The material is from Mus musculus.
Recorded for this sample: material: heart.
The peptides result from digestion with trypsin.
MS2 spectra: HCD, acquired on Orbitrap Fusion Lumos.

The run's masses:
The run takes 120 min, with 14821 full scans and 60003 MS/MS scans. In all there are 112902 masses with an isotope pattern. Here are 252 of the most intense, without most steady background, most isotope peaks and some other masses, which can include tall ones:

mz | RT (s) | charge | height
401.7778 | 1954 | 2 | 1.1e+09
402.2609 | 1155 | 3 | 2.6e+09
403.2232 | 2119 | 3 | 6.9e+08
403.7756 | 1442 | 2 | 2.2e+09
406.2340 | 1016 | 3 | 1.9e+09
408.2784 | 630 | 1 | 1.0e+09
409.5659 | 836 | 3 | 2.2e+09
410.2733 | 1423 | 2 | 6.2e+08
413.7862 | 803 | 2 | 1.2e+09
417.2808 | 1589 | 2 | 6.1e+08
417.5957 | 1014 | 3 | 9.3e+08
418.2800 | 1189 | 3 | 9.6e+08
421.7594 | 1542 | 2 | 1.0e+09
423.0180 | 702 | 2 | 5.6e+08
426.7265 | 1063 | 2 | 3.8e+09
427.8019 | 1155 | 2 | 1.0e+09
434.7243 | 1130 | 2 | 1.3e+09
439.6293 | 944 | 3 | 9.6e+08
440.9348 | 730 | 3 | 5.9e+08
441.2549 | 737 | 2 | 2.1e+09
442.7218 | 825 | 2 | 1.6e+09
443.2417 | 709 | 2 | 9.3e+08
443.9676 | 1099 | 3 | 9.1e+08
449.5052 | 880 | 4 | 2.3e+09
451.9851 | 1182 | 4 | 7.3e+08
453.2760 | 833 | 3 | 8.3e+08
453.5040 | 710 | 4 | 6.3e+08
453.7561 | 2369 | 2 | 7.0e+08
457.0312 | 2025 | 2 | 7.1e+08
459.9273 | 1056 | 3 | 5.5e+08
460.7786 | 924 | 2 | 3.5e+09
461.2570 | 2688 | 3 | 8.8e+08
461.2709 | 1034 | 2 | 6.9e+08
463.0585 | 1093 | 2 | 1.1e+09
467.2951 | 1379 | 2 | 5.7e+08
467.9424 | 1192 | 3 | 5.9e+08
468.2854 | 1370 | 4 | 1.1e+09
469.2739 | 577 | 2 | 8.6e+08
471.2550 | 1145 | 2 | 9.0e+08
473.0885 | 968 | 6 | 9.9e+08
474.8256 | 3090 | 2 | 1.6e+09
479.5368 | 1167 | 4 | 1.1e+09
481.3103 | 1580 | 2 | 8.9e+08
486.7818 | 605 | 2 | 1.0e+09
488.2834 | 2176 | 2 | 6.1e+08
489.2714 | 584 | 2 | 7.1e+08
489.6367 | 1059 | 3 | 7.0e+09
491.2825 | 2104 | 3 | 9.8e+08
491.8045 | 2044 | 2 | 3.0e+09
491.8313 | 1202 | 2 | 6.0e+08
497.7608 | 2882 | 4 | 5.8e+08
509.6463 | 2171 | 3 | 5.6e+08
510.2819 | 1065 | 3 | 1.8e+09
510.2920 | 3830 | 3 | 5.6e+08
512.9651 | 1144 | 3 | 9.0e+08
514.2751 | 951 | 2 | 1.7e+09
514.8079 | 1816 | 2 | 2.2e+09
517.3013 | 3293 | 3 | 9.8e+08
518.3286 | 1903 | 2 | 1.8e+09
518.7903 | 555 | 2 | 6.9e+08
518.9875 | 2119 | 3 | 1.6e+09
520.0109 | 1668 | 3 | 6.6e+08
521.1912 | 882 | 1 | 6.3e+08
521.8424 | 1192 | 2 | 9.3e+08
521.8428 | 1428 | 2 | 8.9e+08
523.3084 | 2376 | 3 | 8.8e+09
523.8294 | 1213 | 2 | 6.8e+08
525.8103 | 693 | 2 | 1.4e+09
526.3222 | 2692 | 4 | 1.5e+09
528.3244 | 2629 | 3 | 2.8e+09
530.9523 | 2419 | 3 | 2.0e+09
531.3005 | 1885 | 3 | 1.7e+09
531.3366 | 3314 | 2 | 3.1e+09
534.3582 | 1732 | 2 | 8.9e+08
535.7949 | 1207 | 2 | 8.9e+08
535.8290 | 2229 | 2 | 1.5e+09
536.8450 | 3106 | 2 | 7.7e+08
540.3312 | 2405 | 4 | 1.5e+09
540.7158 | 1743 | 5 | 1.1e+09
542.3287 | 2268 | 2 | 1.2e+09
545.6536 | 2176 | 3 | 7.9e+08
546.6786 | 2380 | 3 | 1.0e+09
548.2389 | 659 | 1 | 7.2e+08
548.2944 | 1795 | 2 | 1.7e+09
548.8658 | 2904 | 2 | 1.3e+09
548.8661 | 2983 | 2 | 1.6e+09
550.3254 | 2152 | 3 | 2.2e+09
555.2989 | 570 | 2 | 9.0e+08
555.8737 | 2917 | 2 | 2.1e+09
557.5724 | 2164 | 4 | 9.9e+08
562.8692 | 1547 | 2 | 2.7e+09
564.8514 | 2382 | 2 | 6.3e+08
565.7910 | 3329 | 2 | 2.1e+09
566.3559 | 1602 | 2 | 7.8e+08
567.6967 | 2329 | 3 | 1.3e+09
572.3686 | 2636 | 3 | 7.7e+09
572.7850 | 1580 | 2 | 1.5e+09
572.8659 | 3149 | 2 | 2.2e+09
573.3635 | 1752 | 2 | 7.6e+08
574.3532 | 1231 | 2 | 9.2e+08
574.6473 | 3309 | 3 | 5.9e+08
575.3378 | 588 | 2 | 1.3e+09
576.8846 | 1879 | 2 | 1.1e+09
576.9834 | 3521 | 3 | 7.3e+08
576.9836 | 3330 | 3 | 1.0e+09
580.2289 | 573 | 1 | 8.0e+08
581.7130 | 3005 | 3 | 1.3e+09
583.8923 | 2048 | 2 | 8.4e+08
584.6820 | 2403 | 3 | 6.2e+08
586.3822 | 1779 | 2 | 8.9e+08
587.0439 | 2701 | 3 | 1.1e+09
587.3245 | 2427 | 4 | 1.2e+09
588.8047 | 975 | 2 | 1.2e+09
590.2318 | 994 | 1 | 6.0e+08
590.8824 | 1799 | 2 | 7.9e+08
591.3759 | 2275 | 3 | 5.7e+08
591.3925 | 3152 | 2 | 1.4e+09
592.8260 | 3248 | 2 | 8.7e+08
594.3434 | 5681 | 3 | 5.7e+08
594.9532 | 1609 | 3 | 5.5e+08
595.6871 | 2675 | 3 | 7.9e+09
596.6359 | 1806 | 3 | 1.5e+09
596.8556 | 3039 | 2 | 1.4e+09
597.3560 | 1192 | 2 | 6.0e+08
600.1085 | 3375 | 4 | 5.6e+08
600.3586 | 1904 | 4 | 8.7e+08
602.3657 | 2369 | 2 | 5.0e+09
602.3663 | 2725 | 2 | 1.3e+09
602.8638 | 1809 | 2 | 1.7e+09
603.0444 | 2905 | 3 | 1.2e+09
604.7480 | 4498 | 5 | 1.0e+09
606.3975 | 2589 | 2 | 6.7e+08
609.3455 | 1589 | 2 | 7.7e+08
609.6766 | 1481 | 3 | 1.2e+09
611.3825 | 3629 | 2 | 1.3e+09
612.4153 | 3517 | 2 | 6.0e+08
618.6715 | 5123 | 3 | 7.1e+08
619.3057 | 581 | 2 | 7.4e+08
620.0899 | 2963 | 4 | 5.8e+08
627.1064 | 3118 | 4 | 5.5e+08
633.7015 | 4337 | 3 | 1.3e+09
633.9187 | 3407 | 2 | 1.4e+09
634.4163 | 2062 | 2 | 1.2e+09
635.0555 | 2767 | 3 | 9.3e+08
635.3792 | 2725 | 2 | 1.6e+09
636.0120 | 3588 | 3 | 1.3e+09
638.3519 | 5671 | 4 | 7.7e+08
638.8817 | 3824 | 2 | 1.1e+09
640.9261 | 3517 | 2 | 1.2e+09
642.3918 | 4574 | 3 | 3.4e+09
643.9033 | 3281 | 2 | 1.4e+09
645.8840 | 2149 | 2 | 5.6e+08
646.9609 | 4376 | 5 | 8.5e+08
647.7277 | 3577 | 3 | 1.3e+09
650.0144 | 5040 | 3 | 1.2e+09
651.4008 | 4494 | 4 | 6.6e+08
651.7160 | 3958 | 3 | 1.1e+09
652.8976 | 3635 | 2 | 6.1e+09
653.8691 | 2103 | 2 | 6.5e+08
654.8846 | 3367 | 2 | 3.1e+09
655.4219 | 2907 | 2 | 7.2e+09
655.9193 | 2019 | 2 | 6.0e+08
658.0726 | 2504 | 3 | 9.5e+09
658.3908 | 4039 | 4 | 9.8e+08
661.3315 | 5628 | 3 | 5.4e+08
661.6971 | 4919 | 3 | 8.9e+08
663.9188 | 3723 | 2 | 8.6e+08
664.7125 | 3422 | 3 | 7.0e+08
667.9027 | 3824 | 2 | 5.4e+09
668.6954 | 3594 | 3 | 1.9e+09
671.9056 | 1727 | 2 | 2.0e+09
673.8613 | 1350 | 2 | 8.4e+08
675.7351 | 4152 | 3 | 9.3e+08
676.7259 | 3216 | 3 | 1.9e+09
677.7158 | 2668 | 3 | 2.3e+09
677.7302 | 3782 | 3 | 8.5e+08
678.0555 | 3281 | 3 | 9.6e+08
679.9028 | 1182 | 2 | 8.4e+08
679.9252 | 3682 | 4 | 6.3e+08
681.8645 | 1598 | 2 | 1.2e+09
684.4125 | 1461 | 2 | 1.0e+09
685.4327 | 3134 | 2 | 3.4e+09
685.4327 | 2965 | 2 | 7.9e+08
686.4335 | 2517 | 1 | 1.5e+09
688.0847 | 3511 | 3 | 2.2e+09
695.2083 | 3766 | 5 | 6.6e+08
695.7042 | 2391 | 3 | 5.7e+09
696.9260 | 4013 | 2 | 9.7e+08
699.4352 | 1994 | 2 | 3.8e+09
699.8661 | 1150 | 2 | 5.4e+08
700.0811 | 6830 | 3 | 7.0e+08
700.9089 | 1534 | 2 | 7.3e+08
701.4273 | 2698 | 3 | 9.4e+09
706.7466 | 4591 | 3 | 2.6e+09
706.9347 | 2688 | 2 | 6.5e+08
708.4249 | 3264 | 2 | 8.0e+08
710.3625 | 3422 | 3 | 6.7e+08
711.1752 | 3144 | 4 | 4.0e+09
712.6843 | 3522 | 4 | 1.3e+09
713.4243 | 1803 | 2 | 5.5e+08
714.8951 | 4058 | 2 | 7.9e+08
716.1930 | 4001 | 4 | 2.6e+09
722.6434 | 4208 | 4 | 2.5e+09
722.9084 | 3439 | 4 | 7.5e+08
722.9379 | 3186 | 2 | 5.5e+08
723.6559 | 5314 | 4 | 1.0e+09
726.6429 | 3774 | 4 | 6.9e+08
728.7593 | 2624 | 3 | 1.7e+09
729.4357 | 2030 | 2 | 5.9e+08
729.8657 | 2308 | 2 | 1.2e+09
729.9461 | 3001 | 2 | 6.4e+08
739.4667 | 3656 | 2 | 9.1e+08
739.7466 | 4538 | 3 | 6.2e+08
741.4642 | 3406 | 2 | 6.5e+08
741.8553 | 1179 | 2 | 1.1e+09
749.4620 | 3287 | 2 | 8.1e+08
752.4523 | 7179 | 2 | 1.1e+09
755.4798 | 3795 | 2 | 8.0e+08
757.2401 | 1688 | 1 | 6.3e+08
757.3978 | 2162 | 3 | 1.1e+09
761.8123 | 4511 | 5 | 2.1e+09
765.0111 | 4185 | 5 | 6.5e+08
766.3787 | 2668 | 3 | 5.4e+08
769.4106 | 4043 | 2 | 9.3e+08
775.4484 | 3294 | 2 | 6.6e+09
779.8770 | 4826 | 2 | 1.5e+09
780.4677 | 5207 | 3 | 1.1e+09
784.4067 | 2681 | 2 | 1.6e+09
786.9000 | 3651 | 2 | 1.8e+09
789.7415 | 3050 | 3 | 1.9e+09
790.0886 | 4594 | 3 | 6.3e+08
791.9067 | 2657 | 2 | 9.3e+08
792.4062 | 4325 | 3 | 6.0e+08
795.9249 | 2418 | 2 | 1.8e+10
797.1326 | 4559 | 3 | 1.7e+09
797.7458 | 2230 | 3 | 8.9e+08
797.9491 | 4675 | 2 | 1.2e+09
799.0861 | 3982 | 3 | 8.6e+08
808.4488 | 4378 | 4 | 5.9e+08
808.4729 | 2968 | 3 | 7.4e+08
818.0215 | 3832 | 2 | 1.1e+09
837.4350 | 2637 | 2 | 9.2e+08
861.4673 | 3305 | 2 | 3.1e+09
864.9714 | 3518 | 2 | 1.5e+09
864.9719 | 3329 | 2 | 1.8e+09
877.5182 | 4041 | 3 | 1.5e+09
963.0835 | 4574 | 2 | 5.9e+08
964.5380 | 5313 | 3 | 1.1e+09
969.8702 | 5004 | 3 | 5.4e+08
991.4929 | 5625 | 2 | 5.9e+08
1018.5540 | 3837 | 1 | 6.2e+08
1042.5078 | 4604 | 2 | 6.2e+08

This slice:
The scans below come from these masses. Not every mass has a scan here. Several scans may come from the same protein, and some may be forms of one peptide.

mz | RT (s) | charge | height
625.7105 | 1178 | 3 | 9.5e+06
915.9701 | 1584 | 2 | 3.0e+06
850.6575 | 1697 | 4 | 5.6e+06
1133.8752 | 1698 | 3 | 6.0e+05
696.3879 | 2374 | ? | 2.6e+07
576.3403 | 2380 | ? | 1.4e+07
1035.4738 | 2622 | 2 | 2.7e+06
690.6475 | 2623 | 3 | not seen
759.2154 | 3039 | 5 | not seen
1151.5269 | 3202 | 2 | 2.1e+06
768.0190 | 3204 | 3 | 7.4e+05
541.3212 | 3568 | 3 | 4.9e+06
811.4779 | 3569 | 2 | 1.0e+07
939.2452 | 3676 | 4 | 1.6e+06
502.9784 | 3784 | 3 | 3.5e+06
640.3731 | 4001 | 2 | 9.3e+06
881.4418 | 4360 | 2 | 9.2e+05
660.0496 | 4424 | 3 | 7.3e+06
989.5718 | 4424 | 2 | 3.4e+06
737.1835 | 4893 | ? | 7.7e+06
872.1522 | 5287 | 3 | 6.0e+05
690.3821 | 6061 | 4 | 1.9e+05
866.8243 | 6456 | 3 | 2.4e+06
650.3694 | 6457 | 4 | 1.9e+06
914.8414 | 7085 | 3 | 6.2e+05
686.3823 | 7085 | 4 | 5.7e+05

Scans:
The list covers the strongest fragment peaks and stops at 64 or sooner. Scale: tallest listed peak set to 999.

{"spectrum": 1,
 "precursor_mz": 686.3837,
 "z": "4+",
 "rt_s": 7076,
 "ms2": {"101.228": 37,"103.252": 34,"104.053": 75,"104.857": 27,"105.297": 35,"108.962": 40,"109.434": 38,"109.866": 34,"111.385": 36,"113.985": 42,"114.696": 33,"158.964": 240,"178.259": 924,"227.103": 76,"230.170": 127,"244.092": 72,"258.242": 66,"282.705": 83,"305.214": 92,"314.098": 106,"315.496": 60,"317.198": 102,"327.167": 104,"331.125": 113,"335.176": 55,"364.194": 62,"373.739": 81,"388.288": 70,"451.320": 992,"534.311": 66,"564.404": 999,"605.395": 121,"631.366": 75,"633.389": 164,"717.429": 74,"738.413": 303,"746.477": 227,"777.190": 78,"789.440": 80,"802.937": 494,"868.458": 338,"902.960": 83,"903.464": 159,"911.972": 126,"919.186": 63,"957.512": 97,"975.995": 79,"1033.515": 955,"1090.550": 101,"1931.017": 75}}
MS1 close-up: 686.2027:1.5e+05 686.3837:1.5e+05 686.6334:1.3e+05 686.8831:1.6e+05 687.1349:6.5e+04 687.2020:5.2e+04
Assignments: y1 at 451.32; y2 at 564.40; y2++ at 282.71; b3 at 633.39; b4 at 746.48; b8++ at 631.37; b10++ at 738.41; b11++ at 802.94; b12++ at 868.46; b13++ at 911.97; b14++ at 976.00; b15++ at 1033.52; b13-H2O++ at 902.96; b13-NH3++ at 903.46; a3 at 605.40; internal-QD at 244.09; internal-SQD at 331.13; immonium M at 104.05; cleaved tag at 305.21
Candidates, best first:
  (+304.21)-SLQLLMDRVDEMSQDIIK(+304.21): 99%
Source protein: Eukaryotic translation initiation factor 3 subunit H (Eif3h, Q91WK2)

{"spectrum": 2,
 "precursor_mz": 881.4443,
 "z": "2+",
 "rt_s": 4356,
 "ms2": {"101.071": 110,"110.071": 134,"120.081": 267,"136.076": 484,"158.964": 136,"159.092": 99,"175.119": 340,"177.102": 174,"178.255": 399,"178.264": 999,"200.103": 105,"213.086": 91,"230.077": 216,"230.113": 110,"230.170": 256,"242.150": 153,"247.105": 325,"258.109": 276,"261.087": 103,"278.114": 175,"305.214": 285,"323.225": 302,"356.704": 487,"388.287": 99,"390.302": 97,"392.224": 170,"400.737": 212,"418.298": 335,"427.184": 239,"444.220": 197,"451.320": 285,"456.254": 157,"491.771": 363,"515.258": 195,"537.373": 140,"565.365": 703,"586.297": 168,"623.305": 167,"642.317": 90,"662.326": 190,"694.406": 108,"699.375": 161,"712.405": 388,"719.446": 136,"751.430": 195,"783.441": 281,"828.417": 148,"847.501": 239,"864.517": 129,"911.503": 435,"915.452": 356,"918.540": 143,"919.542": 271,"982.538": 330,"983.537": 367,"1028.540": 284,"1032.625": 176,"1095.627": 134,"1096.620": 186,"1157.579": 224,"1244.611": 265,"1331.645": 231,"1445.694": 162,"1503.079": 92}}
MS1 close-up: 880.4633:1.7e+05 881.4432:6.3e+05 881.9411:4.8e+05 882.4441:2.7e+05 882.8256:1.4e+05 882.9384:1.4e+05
Assignments: y2 at 247.11; b1 at 418.30; b2 at 565.37; b3 at 712.41; b4 at 783.44; b5 at 911.50; b6 at 982.54; b7 at 1095.63; y2-NH3 at 230.08; b4-CH4SO at 719.45; b5-CH4SO at 847.50; b6-CH4SO at 918.54; a1 at 390.30; a2 at 537.37; immonium Q at 101.07; immonium F at 120.08; immonium Y at 136.08; cleaved tag at 305.21; b6 iso1 at 983.54
Candidates, best first:
  (+304.21)-LFM(+15.99)AQALQEYNN: 99%
Source protein: Eukaryotic translation initiation factor 3 subunit H (Eif3h, Q91WK2)

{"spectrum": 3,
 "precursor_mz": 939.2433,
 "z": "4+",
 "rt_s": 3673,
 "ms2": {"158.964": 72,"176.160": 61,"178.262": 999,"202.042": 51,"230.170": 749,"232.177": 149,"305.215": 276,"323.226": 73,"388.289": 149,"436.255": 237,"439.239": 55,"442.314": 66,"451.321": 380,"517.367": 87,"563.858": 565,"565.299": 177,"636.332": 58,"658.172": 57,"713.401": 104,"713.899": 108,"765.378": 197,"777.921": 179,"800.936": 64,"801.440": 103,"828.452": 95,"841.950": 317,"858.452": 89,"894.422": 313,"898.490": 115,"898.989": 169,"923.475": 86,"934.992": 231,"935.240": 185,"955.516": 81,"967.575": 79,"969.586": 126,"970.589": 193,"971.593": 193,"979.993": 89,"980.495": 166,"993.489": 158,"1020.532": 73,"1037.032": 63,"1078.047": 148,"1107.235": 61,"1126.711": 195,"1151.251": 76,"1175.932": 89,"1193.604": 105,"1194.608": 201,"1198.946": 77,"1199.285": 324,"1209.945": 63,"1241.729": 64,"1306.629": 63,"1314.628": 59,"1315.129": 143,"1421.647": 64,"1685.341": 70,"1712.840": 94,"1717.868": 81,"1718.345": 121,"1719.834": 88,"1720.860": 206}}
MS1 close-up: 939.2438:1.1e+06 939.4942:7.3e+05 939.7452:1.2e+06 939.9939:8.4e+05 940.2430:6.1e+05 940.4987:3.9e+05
Assignments: y1 at 451.32; y2++ at 442.31; y5 at 1126.71; y5++ at 563.86; y6 at 1241.73; y9++ at 800.94; y10++ at 858.45; y12++ at 979.99; b1 at 436.26; b2 at 565.30; b3 at 636.33; b4 at 765.38; b5 at 894.42; b6 at 993.49; b7++ at 713.40; b8++ at 777.92; b9++ at 841.95; b10++ at 898.49; b11++ at 955.52; b17++ at 1314.63; precursor-NH3++++ at 934.99; cleaved tag at 305.22; b7++ iso1 at 713.90; y9++ iso1 at 801.44; b10++ iso1 at 898.99; precursor-NH3++++ iso1 at 935.24; y12++ iso1 at 980.50; b17++ iso1 at 1315.13
Candidates, best first:
  (+304.21)-MEAEEVK(+304.21)EQINEDTEEDGGEK(+304.21)K(+304.21): 99%
Source protein: High mobility group nucleosome-binding domain-containing protein 5 (Hmgn5, Q9JL35)

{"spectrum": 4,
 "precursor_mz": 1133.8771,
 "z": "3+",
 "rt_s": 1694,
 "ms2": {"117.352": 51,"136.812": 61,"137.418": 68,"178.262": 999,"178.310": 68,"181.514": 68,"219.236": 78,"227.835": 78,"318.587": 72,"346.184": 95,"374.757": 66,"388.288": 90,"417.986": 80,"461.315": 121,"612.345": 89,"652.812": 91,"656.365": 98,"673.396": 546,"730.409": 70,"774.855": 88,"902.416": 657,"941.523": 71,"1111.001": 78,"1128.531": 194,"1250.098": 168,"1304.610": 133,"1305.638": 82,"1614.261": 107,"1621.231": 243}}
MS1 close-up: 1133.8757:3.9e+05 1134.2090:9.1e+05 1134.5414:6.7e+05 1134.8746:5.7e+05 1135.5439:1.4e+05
Assignments: y3 at 346.18; y8 at 902.42; b1 at 461.32; b3 at 673.40; b4 at 730.41; b9 at 1304.61; b9++ at 652.81; b3-NH3 at 656.37
Candidates, best first:
  (+304.21)-RPDGEGC(+57.02)IDENEC(+57.02)QTK(+304.21)PGIC(+57.02)ENGR: 90%
Source protein: Fibrillin-1 (Fbn1, Q61554)

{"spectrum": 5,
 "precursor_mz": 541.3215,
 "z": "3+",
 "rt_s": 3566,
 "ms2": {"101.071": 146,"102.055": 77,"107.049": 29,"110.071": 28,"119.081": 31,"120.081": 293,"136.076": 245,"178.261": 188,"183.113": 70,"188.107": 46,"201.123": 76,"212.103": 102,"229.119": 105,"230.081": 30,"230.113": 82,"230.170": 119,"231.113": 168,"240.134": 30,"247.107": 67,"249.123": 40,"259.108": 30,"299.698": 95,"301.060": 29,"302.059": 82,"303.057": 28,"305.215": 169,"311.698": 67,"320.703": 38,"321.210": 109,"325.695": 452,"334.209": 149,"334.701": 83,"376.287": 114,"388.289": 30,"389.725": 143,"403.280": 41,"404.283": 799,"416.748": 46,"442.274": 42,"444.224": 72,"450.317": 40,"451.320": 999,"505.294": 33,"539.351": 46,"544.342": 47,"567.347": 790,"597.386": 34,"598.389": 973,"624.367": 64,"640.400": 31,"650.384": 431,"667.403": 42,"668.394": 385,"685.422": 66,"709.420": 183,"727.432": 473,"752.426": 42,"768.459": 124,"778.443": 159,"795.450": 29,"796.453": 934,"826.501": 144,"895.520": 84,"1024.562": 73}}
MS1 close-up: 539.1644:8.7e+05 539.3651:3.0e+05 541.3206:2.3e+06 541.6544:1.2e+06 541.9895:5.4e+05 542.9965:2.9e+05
Assignments: y1 at 451.32; y2 at 598.39; y2++ at 299.70; y3 at 727.43; y4 at 826.50; b1 at 404.28; b2 at 567.35; b3 at 668.39; b4 at 796.45; b5 at 895.52; b6 at 1024.56; y3-H2O at 709.42; b3-H2O at 650.38; b4-H2O at 778.44; a1 at 376.29; a2 at 539.35; a3 at 640.40; a4 at 768.46; internal-VE-CO at 201.12; internal-TQ-H2O at 212.10; internal-VE at 229.12; internal-TQ at 230.11; immonium Q at 101.07; immonium E at 102.06; immonium F at 120.08; immonium Y at 136.08; cleaved tag at 305.22
Candidates, best first:
  (+304.21)-VYTQVEFK(+304.21): 99%
Source protein: Large ribosomal subunit protein mL40 (Mrpl40, Q9Z2Q5)

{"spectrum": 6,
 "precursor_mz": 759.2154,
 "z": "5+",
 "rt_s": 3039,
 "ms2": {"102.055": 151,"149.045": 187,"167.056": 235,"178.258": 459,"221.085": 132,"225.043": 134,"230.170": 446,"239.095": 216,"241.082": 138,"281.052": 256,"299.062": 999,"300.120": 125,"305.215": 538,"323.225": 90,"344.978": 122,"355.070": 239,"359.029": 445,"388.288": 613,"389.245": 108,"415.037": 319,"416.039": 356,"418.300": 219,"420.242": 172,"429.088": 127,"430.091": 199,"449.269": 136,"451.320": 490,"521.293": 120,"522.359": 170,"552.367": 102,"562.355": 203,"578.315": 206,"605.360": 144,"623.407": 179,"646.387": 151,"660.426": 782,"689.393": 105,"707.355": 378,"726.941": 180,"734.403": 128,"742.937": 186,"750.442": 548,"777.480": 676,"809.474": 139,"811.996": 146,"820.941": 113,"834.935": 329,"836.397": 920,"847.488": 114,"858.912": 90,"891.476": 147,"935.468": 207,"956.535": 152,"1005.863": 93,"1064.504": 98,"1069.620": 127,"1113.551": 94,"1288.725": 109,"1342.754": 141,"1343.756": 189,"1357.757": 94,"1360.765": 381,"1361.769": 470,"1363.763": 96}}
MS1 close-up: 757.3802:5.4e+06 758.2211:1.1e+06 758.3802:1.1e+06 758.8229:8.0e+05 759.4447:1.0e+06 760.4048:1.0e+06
Assignments: y1 at 451.32; y2 at 522.36; y3 at 623.41; y5 at 777.48; y5++ at 389.25; y8++ at 726.94; y10++ at 812.00; b1 at 420.24; b2 at 521.29; b3 at 578.32; b4 at 707.36; b5 at 836.40; b6 at 935.47; b7 at 1064.50; b10++ at 834.94; b11++ at 891.48; b15++ at 1113.55; internal-DGK(+304.21) at 605.36; internal-EDGK(+304.21) at 734.40; immonium E at 102.06; cleaved tag at 305.22
Candidates, best first:
  (+304.21)-DTGEEVEDGK(+304.21)IEEEGLNEK(+304.21)PGTAK(+304.21) via the M+1 peak: 99%
Source protein: High mobility group nucleosome-binding domain-containing protein 5 (Hmgn5, Q9JL35)

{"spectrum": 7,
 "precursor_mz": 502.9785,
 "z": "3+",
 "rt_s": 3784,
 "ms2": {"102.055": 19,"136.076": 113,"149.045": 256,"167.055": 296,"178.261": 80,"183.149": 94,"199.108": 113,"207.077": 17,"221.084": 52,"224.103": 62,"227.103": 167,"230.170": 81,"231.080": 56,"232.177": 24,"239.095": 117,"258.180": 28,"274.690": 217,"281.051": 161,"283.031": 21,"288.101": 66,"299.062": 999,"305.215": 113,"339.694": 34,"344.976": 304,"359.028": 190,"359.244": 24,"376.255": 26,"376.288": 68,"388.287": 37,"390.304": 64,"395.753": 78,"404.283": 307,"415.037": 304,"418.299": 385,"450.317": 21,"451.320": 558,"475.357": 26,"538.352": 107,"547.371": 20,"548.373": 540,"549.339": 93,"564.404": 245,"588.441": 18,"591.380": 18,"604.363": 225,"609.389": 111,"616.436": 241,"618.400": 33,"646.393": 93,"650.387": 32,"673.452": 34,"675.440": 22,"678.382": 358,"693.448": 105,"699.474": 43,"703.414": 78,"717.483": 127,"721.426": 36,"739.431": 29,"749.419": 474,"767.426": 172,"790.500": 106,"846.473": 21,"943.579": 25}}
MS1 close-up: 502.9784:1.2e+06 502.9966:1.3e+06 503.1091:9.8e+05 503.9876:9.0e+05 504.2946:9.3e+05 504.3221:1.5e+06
Assignments: y1 at 451.32; y2 at 548.37; y2++ at 274.69; b1 at 418.30; b2 at 549.34; b3 at 678.38; b4 at 749.42; b5 at 846.47; a1 at 390.30; a3 at 650.39; a4 at 721.43; immonium E at 102.06; cleaved tag at 305.22
Candidates, best first:
  (+304.21)-IMEAPIPK(+304.21): 99%
Source protein: High mobility group nucleosome-binding domain-containing protein 5 (Hmgn5, Q9JL35)

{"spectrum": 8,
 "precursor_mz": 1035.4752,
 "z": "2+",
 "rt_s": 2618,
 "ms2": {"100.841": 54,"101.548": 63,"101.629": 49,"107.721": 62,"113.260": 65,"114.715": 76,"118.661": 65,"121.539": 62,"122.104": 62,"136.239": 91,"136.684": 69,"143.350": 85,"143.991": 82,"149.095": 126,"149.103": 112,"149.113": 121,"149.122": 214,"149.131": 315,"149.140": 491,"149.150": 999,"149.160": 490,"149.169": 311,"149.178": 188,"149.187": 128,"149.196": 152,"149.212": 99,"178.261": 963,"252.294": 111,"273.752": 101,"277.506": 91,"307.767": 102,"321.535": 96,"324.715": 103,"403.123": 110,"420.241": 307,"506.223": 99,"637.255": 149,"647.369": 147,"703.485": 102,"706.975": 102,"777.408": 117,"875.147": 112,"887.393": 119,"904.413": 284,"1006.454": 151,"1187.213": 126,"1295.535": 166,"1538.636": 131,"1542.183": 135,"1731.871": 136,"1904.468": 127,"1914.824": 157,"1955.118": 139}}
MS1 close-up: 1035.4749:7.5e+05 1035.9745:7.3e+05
Assignments: y5 at 637.26; y8 at 904.41; b1 at 420.24; b3 at 647.37; y8-NH3 at 887.39
Candidates, best first:
  (+304.21)-DINEC(+57.02)ETPGIC(+57.02)MNGR: 90%
Source protein: Fibrillin-1 (Fbn1, Q61554)

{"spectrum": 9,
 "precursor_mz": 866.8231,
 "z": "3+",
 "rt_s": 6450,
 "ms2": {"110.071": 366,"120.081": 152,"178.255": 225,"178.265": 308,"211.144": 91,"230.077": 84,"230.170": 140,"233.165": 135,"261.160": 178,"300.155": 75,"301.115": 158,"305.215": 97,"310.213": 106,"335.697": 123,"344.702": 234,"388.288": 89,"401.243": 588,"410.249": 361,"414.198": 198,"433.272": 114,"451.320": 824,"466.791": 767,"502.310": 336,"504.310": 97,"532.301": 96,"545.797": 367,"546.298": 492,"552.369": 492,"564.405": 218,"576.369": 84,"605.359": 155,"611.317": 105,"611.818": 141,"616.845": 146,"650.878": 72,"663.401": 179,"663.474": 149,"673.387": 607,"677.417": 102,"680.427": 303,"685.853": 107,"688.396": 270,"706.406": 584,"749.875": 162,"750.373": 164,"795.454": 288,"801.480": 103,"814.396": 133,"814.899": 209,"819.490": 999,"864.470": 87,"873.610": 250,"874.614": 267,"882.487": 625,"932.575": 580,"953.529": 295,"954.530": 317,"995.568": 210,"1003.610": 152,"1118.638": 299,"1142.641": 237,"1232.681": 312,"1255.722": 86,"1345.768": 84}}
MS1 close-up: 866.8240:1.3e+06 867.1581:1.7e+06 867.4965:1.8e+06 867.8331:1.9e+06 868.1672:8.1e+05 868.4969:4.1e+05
Assignments: y1 at 451.32; y2 at 564.41; y3 at 663.47; y5 at 873.61; b3 at 576.37; b4 at 677.42; b6 at 953.53; b7++ at 545.80; b8++ at 611.32; immonium H at 110.07; immonium F at 120.08; cleaved tag at 305.22; b7++ iso1 at 546.30; b8++ iso1 at 611.82; y5 iso1 at 874.61; b6 iso1 at 954.53
Candidates, best first:
  (+304.21)-ASITFEHMFEEVPIVIK(+304.21): 99%
Source protein: Eukaryotic translation initiation factor 3 subunit H (Eif3h, Q91WK2)
Likely interfering peptide: (+304.21)-QATTIIADNIIFLSDQTK(+304.21) (3+, m/z 867.51): b2 at 504.31; y2 at 552.37; b3 at 605.36; y3 at 680.43; b4 at 706.41; y4 at 795.45; b5 at 819.49; y5 at 882.49; b6 at 932.58; y6 at 995.57; b7 at 1003.61; b8 at 1118.64; y7 at 1142.64; b9 at 1232.68; y8 at 1255.72; b10 at 1345.77

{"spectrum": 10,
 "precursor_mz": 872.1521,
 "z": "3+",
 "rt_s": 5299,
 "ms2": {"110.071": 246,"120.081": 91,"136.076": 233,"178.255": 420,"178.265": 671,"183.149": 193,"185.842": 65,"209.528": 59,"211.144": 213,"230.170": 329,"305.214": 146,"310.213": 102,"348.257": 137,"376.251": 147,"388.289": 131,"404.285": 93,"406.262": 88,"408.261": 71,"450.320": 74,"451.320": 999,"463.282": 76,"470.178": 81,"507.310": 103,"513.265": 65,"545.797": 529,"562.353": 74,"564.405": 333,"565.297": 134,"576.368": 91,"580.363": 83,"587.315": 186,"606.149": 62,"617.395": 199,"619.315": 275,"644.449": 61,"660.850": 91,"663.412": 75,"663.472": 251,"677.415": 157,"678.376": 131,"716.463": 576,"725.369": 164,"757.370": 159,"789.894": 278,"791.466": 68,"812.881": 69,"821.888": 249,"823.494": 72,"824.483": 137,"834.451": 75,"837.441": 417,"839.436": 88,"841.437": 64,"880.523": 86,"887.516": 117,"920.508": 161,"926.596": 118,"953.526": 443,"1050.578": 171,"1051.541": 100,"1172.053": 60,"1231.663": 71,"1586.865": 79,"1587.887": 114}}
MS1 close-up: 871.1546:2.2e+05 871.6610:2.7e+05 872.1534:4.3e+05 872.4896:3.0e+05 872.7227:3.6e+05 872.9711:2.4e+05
Compared with scan 9, this peptide measures about 15.99 Da heavier. Recurring here: that scan's b3, b4, b6, b7++, y1, y2 and y3. Moved by the same mass, divided by the ion's charge: scan 9's b8++ to 619.32.
Assignments: y1 at 451.32; y2 at 564.41; y3 at 663.47; b1 at 376.25; b2 at 463.28; b3 at 576.37; b4 at 677.42; b5 at 824.48; b6 at 953.53; b7++ at 545.80; b8++ at 619.32; b10++ at 757.37; b11++ at 821.89; b11-H2O++ at 812.88; a1 at 348.26; internal-VPI at 310.21; immonium H at 110.07; immonium F at 120.08; cleaved tag at 305.21
Candidates, best first:
  (+304.21)-ASITFEHM(+15.99)FEEVPIVIK(+304.21): 99%
Source protein: Eukaryotic translation initiation factor 3 subunit H (Eif3h, Q91WK2)

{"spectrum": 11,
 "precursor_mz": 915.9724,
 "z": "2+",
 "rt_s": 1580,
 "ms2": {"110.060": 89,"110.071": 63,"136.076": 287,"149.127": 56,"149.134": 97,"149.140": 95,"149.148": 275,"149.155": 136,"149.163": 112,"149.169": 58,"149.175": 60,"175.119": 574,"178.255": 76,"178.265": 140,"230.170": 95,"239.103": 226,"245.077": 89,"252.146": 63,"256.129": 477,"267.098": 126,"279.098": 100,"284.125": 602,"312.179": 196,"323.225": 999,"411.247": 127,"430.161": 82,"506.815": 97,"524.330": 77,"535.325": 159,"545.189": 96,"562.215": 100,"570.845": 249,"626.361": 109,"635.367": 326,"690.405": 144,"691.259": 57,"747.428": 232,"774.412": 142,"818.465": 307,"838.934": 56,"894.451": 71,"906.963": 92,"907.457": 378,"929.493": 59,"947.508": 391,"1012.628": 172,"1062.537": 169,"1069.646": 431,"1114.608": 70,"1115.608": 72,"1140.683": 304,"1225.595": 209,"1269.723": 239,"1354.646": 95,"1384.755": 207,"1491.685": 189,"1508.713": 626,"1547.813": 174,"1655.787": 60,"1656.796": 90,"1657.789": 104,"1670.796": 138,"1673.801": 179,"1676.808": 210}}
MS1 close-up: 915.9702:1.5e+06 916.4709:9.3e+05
Assignments: y1 at 175.12; y2 at 312.18; b5 at 690.41; b6 at 747.43; b7 at 818.47; b16 at 1656.80; precursor-H2O++ at 906.96; precursor-NH3++ at 907.46; immonium H at 110.07; b16 iso1 at 1657.79
Candidates, best first:
  (+304.21)-GGLGTGAGM(+15.99)PGAGSQHR: 40%
Source protein: Uncharacterized protein (Q8CAM8), if the peptide is right

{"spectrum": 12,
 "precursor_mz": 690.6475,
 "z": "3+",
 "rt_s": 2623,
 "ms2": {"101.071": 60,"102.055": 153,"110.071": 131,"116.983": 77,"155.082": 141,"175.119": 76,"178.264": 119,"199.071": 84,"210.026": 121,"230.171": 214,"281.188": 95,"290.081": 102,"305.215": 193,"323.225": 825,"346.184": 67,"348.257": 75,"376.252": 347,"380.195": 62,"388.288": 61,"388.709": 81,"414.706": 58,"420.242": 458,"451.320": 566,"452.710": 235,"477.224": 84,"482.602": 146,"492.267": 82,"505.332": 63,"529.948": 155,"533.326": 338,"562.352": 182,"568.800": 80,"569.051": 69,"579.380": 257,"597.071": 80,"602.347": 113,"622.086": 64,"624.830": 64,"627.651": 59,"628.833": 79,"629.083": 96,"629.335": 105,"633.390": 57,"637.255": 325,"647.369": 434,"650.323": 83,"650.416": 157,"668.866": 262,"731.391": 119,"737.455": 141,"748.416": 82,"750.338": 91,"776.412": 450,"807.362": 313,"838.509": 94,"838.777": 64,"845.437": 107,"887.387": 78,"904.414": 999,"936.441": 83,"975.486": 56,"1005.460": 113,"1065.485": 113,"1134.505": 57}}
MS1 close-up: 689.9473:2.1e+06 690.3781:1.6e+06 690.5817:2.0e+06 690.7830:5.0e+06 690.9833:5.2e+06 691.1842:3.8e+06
The same neutral mass as scan 8, at another charge and at about the same time. The peaks in common include that scan's b1, b3, y5 and y8.
Assignments: y1 at 175.12; y3 at 346.18; y4 at 477.22; y5 at 637.26; y6 at 750.34; y7 at 807.36; y8 at 904.41; y8++ at 452.71; y9 at 1005.46; y10 at 1134.51; b1 at 420.24; b2 at 533.33; b3 at 647.37; b4 at 776.41; b5 at 936.44; b6 at 1065.49; y8-NH3 at 887.39; a2 at 505.33; a4 at 748.42; internal-PG at 155.08; internal-EC(+57.02) at 290.08; immonium E at 102.06; cleaved tag at 305.22
Candidates, best first:
  (+304.21)-DINEC(+57.02)ETPGIC(+57.02)MNGR: 90%
Source protein: Fibrillin-1 (Fbn1, Q61554)

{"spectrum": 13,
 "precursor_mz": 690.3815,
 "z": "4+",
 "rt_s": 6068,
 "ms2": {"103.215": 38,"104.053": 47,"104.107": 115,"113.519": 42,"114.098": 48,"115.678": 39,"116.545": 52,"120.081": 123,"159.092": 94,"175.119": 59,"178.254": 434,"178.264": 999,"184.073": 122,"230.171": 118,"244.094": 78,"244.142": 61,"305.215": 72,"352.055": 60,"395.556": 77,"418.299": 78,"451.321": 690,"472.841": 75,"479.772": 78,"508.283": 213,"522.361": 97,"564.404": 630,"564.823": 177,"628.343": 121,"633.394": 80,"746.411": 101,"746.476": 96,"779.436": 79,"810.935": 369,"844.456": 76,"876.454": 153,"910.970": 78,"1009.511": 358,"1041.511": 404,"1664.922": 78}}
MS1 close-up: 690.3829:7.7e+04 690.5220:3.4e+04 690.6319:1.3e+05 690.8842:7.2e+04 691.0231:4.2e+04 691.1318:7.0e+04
Relative to scan 1, the neutral mass is about 15.99 Da heavier. Shared peaks include that scan's b3, b4, y1 and y2. Moved by the same mass, divided by the ion's charge: that scan's b10++ to 746.41, b11++ to 810.94, b12++ to 876.45, b15++ to 1041.51.
Assignments: y1 at 451.32; y2 at 564.40; b3 at 633.39; b4 at 746.48; b10++ at 746.41; b11++ at 810.94; b12++ at 876.45; b15++ at 1041.51; b13-H2O++ at 910.97; immonium M at 104.05; cleaved tag at 305.22
Candidates, best first:
  (+304.21)-SLQLLM(+15.99)DRVDEMSQDIIK(+304.21): 90%
Source protein: Eukaryotic translation initiation factor 3 subunit H (Eif3h, Q91WK2)

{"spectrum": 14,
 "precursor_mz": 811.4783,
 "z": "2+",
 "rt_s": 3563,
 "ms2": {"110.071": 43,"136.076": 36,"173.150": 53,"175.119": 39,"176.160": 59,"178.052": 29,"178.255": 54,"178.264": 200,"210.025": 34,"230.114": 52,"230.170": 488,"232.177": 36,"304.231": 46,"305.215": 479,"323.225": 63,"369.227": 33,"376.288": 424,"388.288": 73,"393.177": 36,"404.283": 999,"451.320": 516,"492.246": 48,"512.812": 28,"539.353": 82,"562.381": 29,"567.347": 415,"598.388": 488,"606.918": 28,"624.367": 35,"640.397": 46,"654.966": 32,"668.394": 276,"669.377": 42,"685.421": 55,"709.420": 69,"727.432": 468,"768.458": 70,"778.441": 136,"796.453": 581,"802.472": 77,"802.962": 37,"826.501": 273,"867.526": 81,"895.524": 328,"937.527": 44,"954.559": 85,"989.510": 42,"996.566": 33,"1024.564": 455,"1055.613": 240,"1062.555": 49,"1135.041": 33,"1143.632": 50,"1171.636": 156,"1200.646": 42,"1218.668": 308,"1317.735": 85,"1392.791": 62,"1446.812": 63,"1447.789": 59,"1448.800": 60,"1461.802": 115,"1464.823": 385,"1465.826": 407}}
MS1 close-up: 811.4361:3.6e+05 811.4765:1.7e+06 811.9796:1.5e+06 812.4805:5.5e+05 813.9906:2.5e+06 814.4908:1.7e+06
The same neutral mass as scan 5, in a different charge state and at about the same time. The peaks in common include that scan's b3, b4, b5, b6, y1, y2, y3 and y4.
Assignments: y1 at 451.32; y2 at 598.39; y3 at 727.43; y4 at 826.50; y5 at 954.56; y6 at 1055.61; y7 at 1218.67; b1 at 404.28; b2 at 567.35; b3 at 668.39; b4 at 796.45; b5 at 895.52; b6 at 1024.56; b7 at 1171.64; y3-H2O at 709.42; y5-NH3 at 937.53; b4-H2O at 778.44; a1 at 376.29; a2 at 539.35; a3 at 640.40; a4 at 768.46; a5 at 867.53; a6 at 996.57; a7 at 1143.63; precursor-H2O++ at 802.47; precursor-NH3++ at 802.96; internal-TQ at 230.11; internal-YTQ at 393.18; internal-YTQV at 492.25; immonium Y at 136.08; cleaved tag at 305.22
Candidates, best first:
  (+304.21)-VYTQVEFK(+304.21): 99%
Source protein: Large ribosomal subunit protein mL40 (Mrpl40, Q9Z2Q5)

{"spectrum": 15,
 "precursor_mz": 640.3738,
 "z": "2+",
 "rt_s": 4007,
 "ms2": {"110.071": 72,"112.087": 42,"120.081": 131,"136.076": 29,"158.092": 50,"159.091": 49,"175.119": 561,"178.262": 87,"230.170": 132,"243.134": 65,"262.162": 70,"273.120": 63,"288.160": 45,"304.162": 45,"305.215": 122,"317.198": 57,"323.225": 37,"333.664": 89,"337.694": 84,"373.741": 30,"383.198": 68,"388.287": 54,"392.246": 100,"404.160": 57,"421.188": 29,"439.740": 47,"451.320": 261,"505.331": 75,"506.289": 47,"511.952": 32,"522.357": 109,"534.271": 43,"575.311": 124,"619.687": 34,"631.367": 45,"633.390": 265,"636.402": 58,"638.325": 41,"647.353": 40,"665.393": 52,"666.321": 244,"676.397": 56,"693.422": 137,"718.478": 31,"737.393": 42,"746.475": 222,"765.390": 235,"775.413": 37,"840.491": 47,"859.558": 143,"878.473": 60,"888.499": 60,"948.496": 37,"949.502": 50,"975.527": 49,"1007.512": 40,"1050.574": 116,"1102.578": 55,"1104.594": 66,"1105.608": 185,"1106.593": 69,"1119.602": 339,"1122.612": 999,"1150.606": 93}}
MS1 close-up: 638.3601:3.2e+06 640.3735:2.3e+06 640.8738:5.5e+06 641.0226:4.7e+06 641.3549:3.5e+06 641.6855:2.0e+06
Assignments: y1 at 175.12; y3 at 421.19; y4 at 534.27; y5 at 647.35; y6 at 775.41; y7 at 888.50; b1 at 392.25; b2 at 505.33; b3 at 633.39; b4 at 746.48; b5 at 859.56; y1-NH3 at 158.09; y2-NH3 at 273.12; y3-NH3 at 404.16; a4 at 718.48; precursor-H2O++ at 631.37; immonium R-NH3 at 112.09; cleaved tag at 305.22
Candidates, best first:
  (+304.21)-SLQLLMDR: 99%
Source protein: Eukaryotic translation initiation factor 3 subunit H (Eif3h, Q91WK2)

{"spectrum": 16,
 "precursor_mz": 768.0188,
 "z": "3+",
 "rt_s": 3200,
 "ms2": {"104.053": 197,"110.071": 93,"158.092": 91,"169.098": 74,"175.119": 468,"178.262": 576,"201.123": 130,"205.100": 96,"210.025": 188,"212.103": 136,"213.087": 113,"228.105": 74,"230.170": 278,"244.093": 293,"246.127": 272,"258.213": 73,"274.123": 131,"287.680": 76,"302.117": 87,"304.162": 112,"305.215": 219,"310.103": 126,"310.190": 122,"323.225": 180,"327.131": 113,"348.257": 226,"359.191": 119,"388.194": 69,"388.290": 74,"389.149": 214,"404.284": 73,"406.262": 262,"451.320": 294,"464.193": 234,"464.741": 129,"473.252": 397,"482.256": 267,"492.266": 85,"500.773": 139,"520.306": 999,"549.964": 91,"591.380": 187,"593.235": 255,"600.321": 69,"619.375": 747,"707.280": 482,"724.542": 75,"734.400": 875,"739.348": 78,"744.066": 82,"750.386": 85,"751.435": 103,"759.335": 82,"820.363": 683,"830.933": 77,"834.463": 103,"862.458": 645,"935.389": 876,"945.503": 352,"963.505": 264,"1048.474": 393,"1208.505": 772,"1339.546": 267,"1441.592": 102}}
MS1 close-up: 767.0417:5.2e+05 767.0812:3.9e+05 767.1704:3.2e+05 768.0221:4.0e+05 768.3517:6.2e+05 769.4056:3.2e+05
Assignments: y1 at 175.12; y2 at 304.16; y3 at 464.19; y4 at 593.24; y5 at 707.28; y6 at 820.36; y7 at 935.39; y8 at 1048.47; y9 at 1208.51; y10 at 1339.55; b1 at 406.26; b2 at 520.31; b3 at 619.38; b4 at 734.40; b5 at 862.46; b6 at 963.51; y1-NH3 at 158.09; b6-H2O at 945.50; a3 at 591.38; a5 at 834.46; internal-DQ at 244.09; internal-C(+57.02)L-CO at 246.13; internal-C(+57.02)L at 274.12; internal-C(+57.02)LD at 389.15; immonium M at 104.05; cleaved tag at 305.22
Candidates, best first:
  (+304.21)-TNVDQTMC(+57.02)LDINEC(+57.02)ER: 99%
Source protein: Fibrillin-1 (Fbn1, Q61554)

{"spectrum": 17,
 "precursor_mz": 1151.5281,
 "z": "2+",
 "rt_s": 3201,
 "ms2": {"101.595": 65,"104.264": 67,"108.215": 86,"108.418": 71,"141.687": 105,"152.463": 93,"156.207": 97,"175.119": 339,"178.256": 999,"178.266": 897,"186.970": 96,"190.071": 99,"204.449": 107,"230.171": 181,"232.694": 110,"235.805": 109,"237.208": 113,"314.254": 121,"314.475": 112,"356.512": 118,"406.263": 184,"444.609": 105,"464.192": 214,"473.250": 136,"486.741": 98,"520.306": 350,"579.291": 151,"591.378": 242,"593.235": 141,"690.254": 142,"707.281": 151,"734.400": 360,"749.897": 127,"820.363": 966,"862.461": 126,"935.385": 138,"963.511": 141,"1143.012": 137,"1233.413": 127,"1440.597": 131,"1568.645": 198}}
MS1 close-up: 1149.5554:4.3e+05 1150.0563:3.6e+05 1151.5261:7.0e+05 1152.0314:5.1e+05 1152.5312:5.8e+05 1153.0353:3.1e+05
The same neutral mass as scan 16, in a different charge state and at about the same time. Recurring here: that scan's b5, b6, y1, y3, y4, y5, y6 and y7.
Assignments: y1 at 175.12; y3 at 464.19; y4 at 593.24; y5 at 707.28; y6 at 820.36; y7 at 935.39; y11 at 1440.60; y12 at 1568.65; b1 at 406.26; b2 at 520.31; b4 at 734.40; b5 at 862.46; b6 at 963.51; y5-NH3 at 690.25; a3 at 591.38; precursor-NH3++ at 1143.01
Candidates, best first:
  (+304.21)-TNVDQTMC(+57.02)LDINEC(+57.02)ER: 99%
Source protein: Fibrillin-1 (Fbn1, Q61554)

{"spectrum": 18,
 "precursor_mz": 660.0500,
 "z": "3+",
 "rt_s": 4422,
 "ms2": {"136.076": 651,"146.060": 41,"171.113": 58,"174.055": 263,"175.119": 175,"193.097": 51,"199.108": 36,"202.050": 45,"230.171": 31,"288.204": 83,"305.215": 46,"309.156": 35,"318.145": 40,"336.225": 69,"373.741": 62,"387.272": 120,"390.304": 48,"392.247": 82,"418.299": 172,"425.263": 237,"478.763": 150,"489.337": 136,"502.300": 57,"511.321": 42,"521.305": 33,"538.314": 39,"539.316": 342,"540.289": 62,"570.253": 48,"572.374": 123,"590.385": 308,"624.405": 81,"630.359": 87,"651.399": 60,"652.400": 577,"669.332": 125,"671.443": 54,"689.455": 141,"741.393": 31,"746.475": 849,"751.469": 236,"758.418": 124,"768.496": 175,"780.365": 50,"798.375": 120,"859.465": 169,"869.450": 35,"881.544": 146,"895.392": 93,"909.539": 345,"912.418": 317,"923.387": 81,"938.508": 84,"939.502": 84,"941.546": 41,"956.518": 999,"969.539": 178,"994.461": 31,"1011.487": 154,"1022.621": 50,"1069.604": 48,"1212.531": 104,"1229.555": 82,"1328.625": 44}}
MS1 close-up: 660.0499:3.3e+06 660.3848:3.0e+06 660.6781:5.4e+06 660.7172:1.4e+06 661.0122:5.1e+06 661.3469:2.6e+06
Assignments: y1 at 175.12; y2 at 288.20; y3 at 387.27; y4 at 502.30; y5 at 630.36; y6 at 758.42; y7 at 859.47; y8 at 956.52; y8++ at 478.76; y9 at 1069.60; b1 at 418.30; b2 at 489.34; b3 at 590.39; b4 at 689.46; b5 at 746.48; b6 at 909.54; b7 at 1022.62; y6-NH3 at 741.39; y8-H2O at 938.51; b3-H2O at 572.37; b4-H2O at 671.44; a1 at 390.30; a6 at 881.54; internal-PT-CO at 171.11; internal-PT at 199.11; internal-PTQQD at 570.25; immonium Y at 136.08; cleaved tag at 305.22
Candidates, best first:
  (+304.21)-IATVGYLPTQQDVLR: 99%
Source protein: Guanine nucleotide-binding protein subunit alpha-11 (Gna11, P21278)

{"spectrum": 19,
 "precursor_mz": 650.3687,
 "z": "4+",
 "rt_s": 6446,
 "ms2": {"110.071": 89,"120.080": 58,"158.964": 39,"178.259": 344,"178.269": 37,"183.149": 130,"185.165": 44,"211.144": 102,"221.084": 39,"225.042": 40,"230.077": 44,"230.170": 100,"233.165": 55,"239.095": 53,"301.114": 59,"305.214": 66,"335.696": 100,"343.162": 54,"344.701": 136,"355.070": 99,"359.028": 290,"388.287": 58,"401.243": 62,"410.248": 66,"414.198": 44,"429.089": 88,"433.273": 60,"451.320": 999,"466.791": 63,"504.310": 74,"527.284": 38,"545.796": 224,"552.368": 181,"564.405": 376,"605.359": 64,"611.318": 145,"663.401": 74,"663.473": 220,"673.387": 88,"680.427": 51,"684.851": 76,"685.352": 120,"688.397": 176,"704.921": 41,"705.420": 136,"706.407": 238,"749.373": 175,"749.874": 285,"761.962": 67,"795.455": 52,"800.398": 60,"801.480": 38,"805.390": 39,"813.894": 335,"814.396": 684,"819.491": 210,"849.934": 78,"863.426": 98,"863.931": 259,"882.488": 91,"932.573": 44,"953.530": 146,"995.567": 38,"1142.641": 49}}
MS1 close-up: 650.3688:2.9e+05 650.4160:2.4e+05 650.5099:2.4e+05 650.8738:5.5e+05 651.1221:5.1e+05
Same neutral mass as scan 9, at another charge and at about the same time. Recurring here: that scan's b6, b7++, b8++, y1, y2 and y3.
Assignments: y1 at 451.32; y2 at 564.41; y3 at 663.47; b6 at 953.53; b7++ at 545.80; b8++ at 611.32; b9++ at 684.85; b10++ at 749.37; b11++ at 813.89; b12++ at 863.43; immonium H at 110.07; immonium F at 120.08; cleaved tag at 305.21; b9++ iso1 at 685.35; b10++ iso1 at 749.87
Candidates, best first:
  (+304.21)-ASITFEHMFEEVPIVIK(+304.21): 99%
Source protein: Eukaryotic translation initiation factor 3 subunit H (Eif3h, Q91WK2)
Likely interfering peptide: (+304.21)-QATTIIADNIIFLSDQTK(+304.21) (4+, m/z 650.88): b2 at 504.31; y2 at 552.37; b3 at 605.36; y3 at 680.43; b4 at 706.41; y4 at 795.46; b5 at 819.49; y5 at 882.49; b6 at 932.57; y6 at 995.57; y7 at 1142.64

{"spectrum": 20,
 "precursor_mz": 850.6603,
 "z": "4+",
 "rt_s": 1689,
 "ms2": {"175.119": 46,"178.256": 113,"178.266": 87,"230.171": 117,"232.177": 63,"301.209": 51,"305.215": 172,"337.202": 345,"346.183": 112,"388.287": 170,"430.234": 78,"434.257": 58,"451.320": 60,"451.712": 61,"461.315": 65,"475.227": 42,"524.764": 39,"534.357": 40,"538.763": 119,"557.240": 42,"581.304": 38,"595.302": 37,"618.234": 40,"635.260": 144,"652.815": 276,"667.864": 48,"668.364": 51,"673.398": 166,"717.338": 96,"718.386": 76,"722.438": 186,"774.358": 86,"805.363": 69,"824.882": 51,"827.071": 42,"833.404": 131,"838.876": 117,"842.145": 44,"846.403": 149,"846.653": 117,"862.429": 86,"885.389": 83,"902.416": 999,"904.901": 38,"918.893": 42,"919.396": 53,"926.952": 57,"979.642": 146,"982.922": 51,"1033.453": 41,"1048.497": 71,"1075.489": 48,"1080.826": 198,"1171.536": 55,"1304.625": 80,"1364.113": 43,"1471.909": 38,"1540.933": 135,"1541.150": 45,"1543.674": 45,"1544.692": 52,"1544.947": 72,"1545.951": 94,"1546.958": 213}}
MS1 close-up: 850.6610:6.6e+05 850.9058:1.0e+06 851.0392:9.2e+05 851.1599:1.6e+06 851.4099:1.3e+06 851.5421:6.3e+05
The same neutral mass as scan 4, in a different charge state and at about the same time. Recurring here: that scan's b1, b3, b9, b9++, y3 and y8.
Assignments: y1 at 175.12; y3 at 346.18; y4 at 475.23; y5 at 635.26; y7 at 805.36; y8 at 902.42; y8++ at 451.71; y9++ at 667.86; y10++ at 718.39; y12++ at 862.43; y13++ at 926.95; y15++ at 1048.50; y21++ at 1364.11; b1 at 461.32; b3 at 673.40; b3++ at 337.20; b5++ at 430.23; b7++ at 538.76; b8++ at 595.30; b9 at 1304.63; b9++ at 652.82; b10++ at 717.34; b11++ at 774.36; b12++ at 838.88; b13++ at 918.89; b14++ at 982.92; b15++ at 1033.45; b16+++ at 833.40; y5-NH3 at 618.23; y8-NH3 at 885.39; precursor-NH3++++ at 846.40; internal-TK(+304.21) at 534.36; internal-PGIC(+57.02)E at 557.24; cleaved tag at 305.22; y9++ iso1 at 668.36; precursor-NH3++++ iso1 at 846.65; b13++ iso1 at 919.40
Candidates, best first:
  (+304.21)-RPDGEGC(+57.02)IDENEC(+57.02)QTK(+304.21)PGIC(+57.02)ENGR: 99%
Source protein: Fibrillin-1 (Fbn1, Q61554)

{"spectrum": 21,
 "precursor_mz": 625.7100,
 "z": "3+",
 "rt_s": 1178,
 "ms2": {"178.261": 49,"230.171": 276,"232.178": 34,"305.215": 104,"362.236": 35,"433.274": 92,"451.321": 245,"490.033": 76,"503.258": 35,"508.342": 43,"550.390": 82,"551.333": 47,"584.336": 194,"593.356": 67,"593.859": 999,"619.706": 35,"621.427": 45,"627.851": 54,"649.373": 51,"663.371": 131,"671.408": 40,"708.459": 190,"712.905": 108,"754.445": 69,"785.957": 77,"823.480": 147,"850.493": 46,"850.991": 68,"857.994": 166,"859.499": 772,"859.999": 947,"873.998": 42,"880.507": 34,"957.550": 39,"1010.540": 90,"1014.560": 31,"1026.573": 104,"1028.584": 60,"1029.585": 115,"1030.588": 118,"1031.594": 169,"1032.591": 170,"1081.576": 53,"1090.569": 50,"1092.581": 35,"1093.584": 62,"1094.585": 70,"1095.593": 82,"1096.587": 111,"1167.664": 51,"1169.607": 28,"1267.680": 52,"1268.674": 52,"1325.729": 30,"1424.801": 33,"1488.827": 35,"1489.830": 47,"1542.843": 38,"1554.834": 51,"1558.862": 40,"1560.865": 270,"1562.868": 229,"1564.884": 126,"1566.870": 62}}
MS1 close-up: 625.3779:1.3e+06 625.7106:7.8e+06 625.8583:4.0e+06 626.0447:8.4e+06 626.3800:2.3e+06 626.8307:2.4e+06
Assignments: y1 at 451.32; y2 at 550.39; y3 at 621.43; y4 at 708.46; y5 at 823.48; y6 at 880.51; y9 at 1081.58; b1 at 362.24; b7 at 1167.66; b7++ at 584.34; b8++ at 627.85; b9 at 1325.73; b9++ at 663.37; b10 at 1424.80; b10++ at 712.91; precursor-H2O+++ at 619.71; cleaved tag at 305.22
Candidates, best first:
  (+304.21)-GK(+304.21)GGSGDSAVK(+304.21): 99%
Source protein: Eukaryotic translation initiation factor 3 subunit H (Eif3h, Q91WK2)

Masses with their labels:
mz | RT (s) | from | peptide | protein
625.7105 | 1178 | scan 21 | (+304.21)-GK(+304.21)GGSGDSAVK(+304.21) | Eif3h
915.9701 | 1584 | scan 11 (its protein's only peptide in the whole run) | (+304.21)-GGLGTGAGM(+15.99)PGAGSQHR (only a guess) | Uncharacterized protein (Q8CAM8), if the peptide is right (rests on one peptide)
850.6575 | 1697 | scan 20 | (+304.21)-RPDGEGC(+57.02)IDENEC(+57.02)QTK(+304.21)PGIC(+57.02)ENGR | Fbn1
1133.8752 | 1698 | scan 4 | (+304.21)-RPDGEGC(+57.02)IDENEC(+57.02)QTK(+304.21)PGIC(+57.02)ENGR | Fbn1
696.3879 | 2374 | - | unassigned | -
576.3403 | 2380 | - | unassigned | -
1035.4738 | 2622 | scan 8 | (+304.21)-DINEC(+57.02)ETPGIC(+57.02)MNGR | Fbn1
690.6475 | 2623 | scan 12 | (+304.21)-DINEC(+57.02)ETPGIC(+57.02)MNGR | Fbn1
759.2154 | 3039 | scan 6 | (+304.21)-DTGEEVEDGK(+304.21)IEEEGLNEK(+304.21)PGTAK(+304.21) via the M+1 peak | Hmgn5
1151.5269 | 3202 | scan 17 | (+304.21)-TNVDQTMC(+57.02)LDINEC(+57.02)ER | Fbn1
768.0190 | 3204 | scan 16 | (+304.21)-TNVDQTMC(+57.02)LDINEC(+57.02)ER | Fbn1
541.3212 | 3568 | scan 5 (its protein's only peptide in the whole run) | (+304.21)-VYTQVEFK(+304.21) | Mrpl40 (rests on one peptide)
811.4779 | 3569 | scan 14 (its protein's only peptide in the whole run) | (+304.21)-VYTQVEFK(+304.21) | Mrpl40 (rests on one peptide)
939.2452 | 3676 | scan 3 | (+304.21)-MEAEEVK(+304.21)EQINEDTEEDGGEK(+304.21)K(+304.21) | Hmgn5
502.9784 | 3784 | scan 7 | (+304.21)-IMEAPIPK(+304.21) | Hmgn5
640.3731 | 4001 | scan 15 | (+304.21)-SLQLLMDR | Eif3h
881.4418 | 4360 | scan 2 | (+304.21)-LFM(+15.99)AQALQEYNN | Eif3h
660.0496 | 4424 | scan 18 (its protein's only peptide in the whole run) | (+304.21)-IATVGYLPTQQDVLR | Gna11 (rests on one peptide)
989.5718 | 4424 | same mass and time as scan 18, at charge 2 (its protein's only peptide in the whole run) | (+304.21)-IATVGYLPTQQDVLR | Gna11 (rests on one peptide)
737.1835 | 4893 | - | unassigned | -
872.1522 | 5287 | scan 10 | (+304.21)-ASITFEHM(+15.99)FEEVPIVIK(+304.21) | Eif3h
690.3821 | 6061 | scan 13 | (+304.21)-SLQLLM(+15.99)DRVDEMSQDIIK(+304.21) | Eif3h
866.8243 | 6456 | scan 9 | (+304.21)-ASITFEHMFEEVPIVIK(+304.21) | Eif3h
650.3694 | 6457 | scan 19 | (+304.21)-ASITFEHMFEEVPIVIK(+304.21) | Eif3h
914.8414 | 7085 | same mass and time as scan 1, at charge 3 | (+304.21)-SLQLLMDRVDEMSQDIIK(+304.21) | Eif3h
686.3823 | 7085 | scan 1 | (+304.21)-SLQLLMDRVDEMSQDIIK(+304.21) | Eif3h

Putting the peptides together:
- Scans 1, 2, 9, 10, 13, 15, 19 and 21: 5 peptides of Eukaryotic translation initiation factor 3 subunit H (Eif3h, Q91WK2). These scans cover residues 27-37, 190-206, 242-259 and 341-352 of its 352 residues.
- Scans 3, 6 and 7: 3 peptides of High mobility group nucleosome-binding domain-containing protein 5 (Hmgn5, Q9JL35). These scans cover residues 84-113 and 143-166 of its 406 residues.
- Scans 4, 8, 12, 16, 17 and 20: 3 peptides of Fibrillin-1 (Fbn1, Q61554). These scans cover residues 615-629, 1884-1899 and 2285-2308 of its 2873 residues.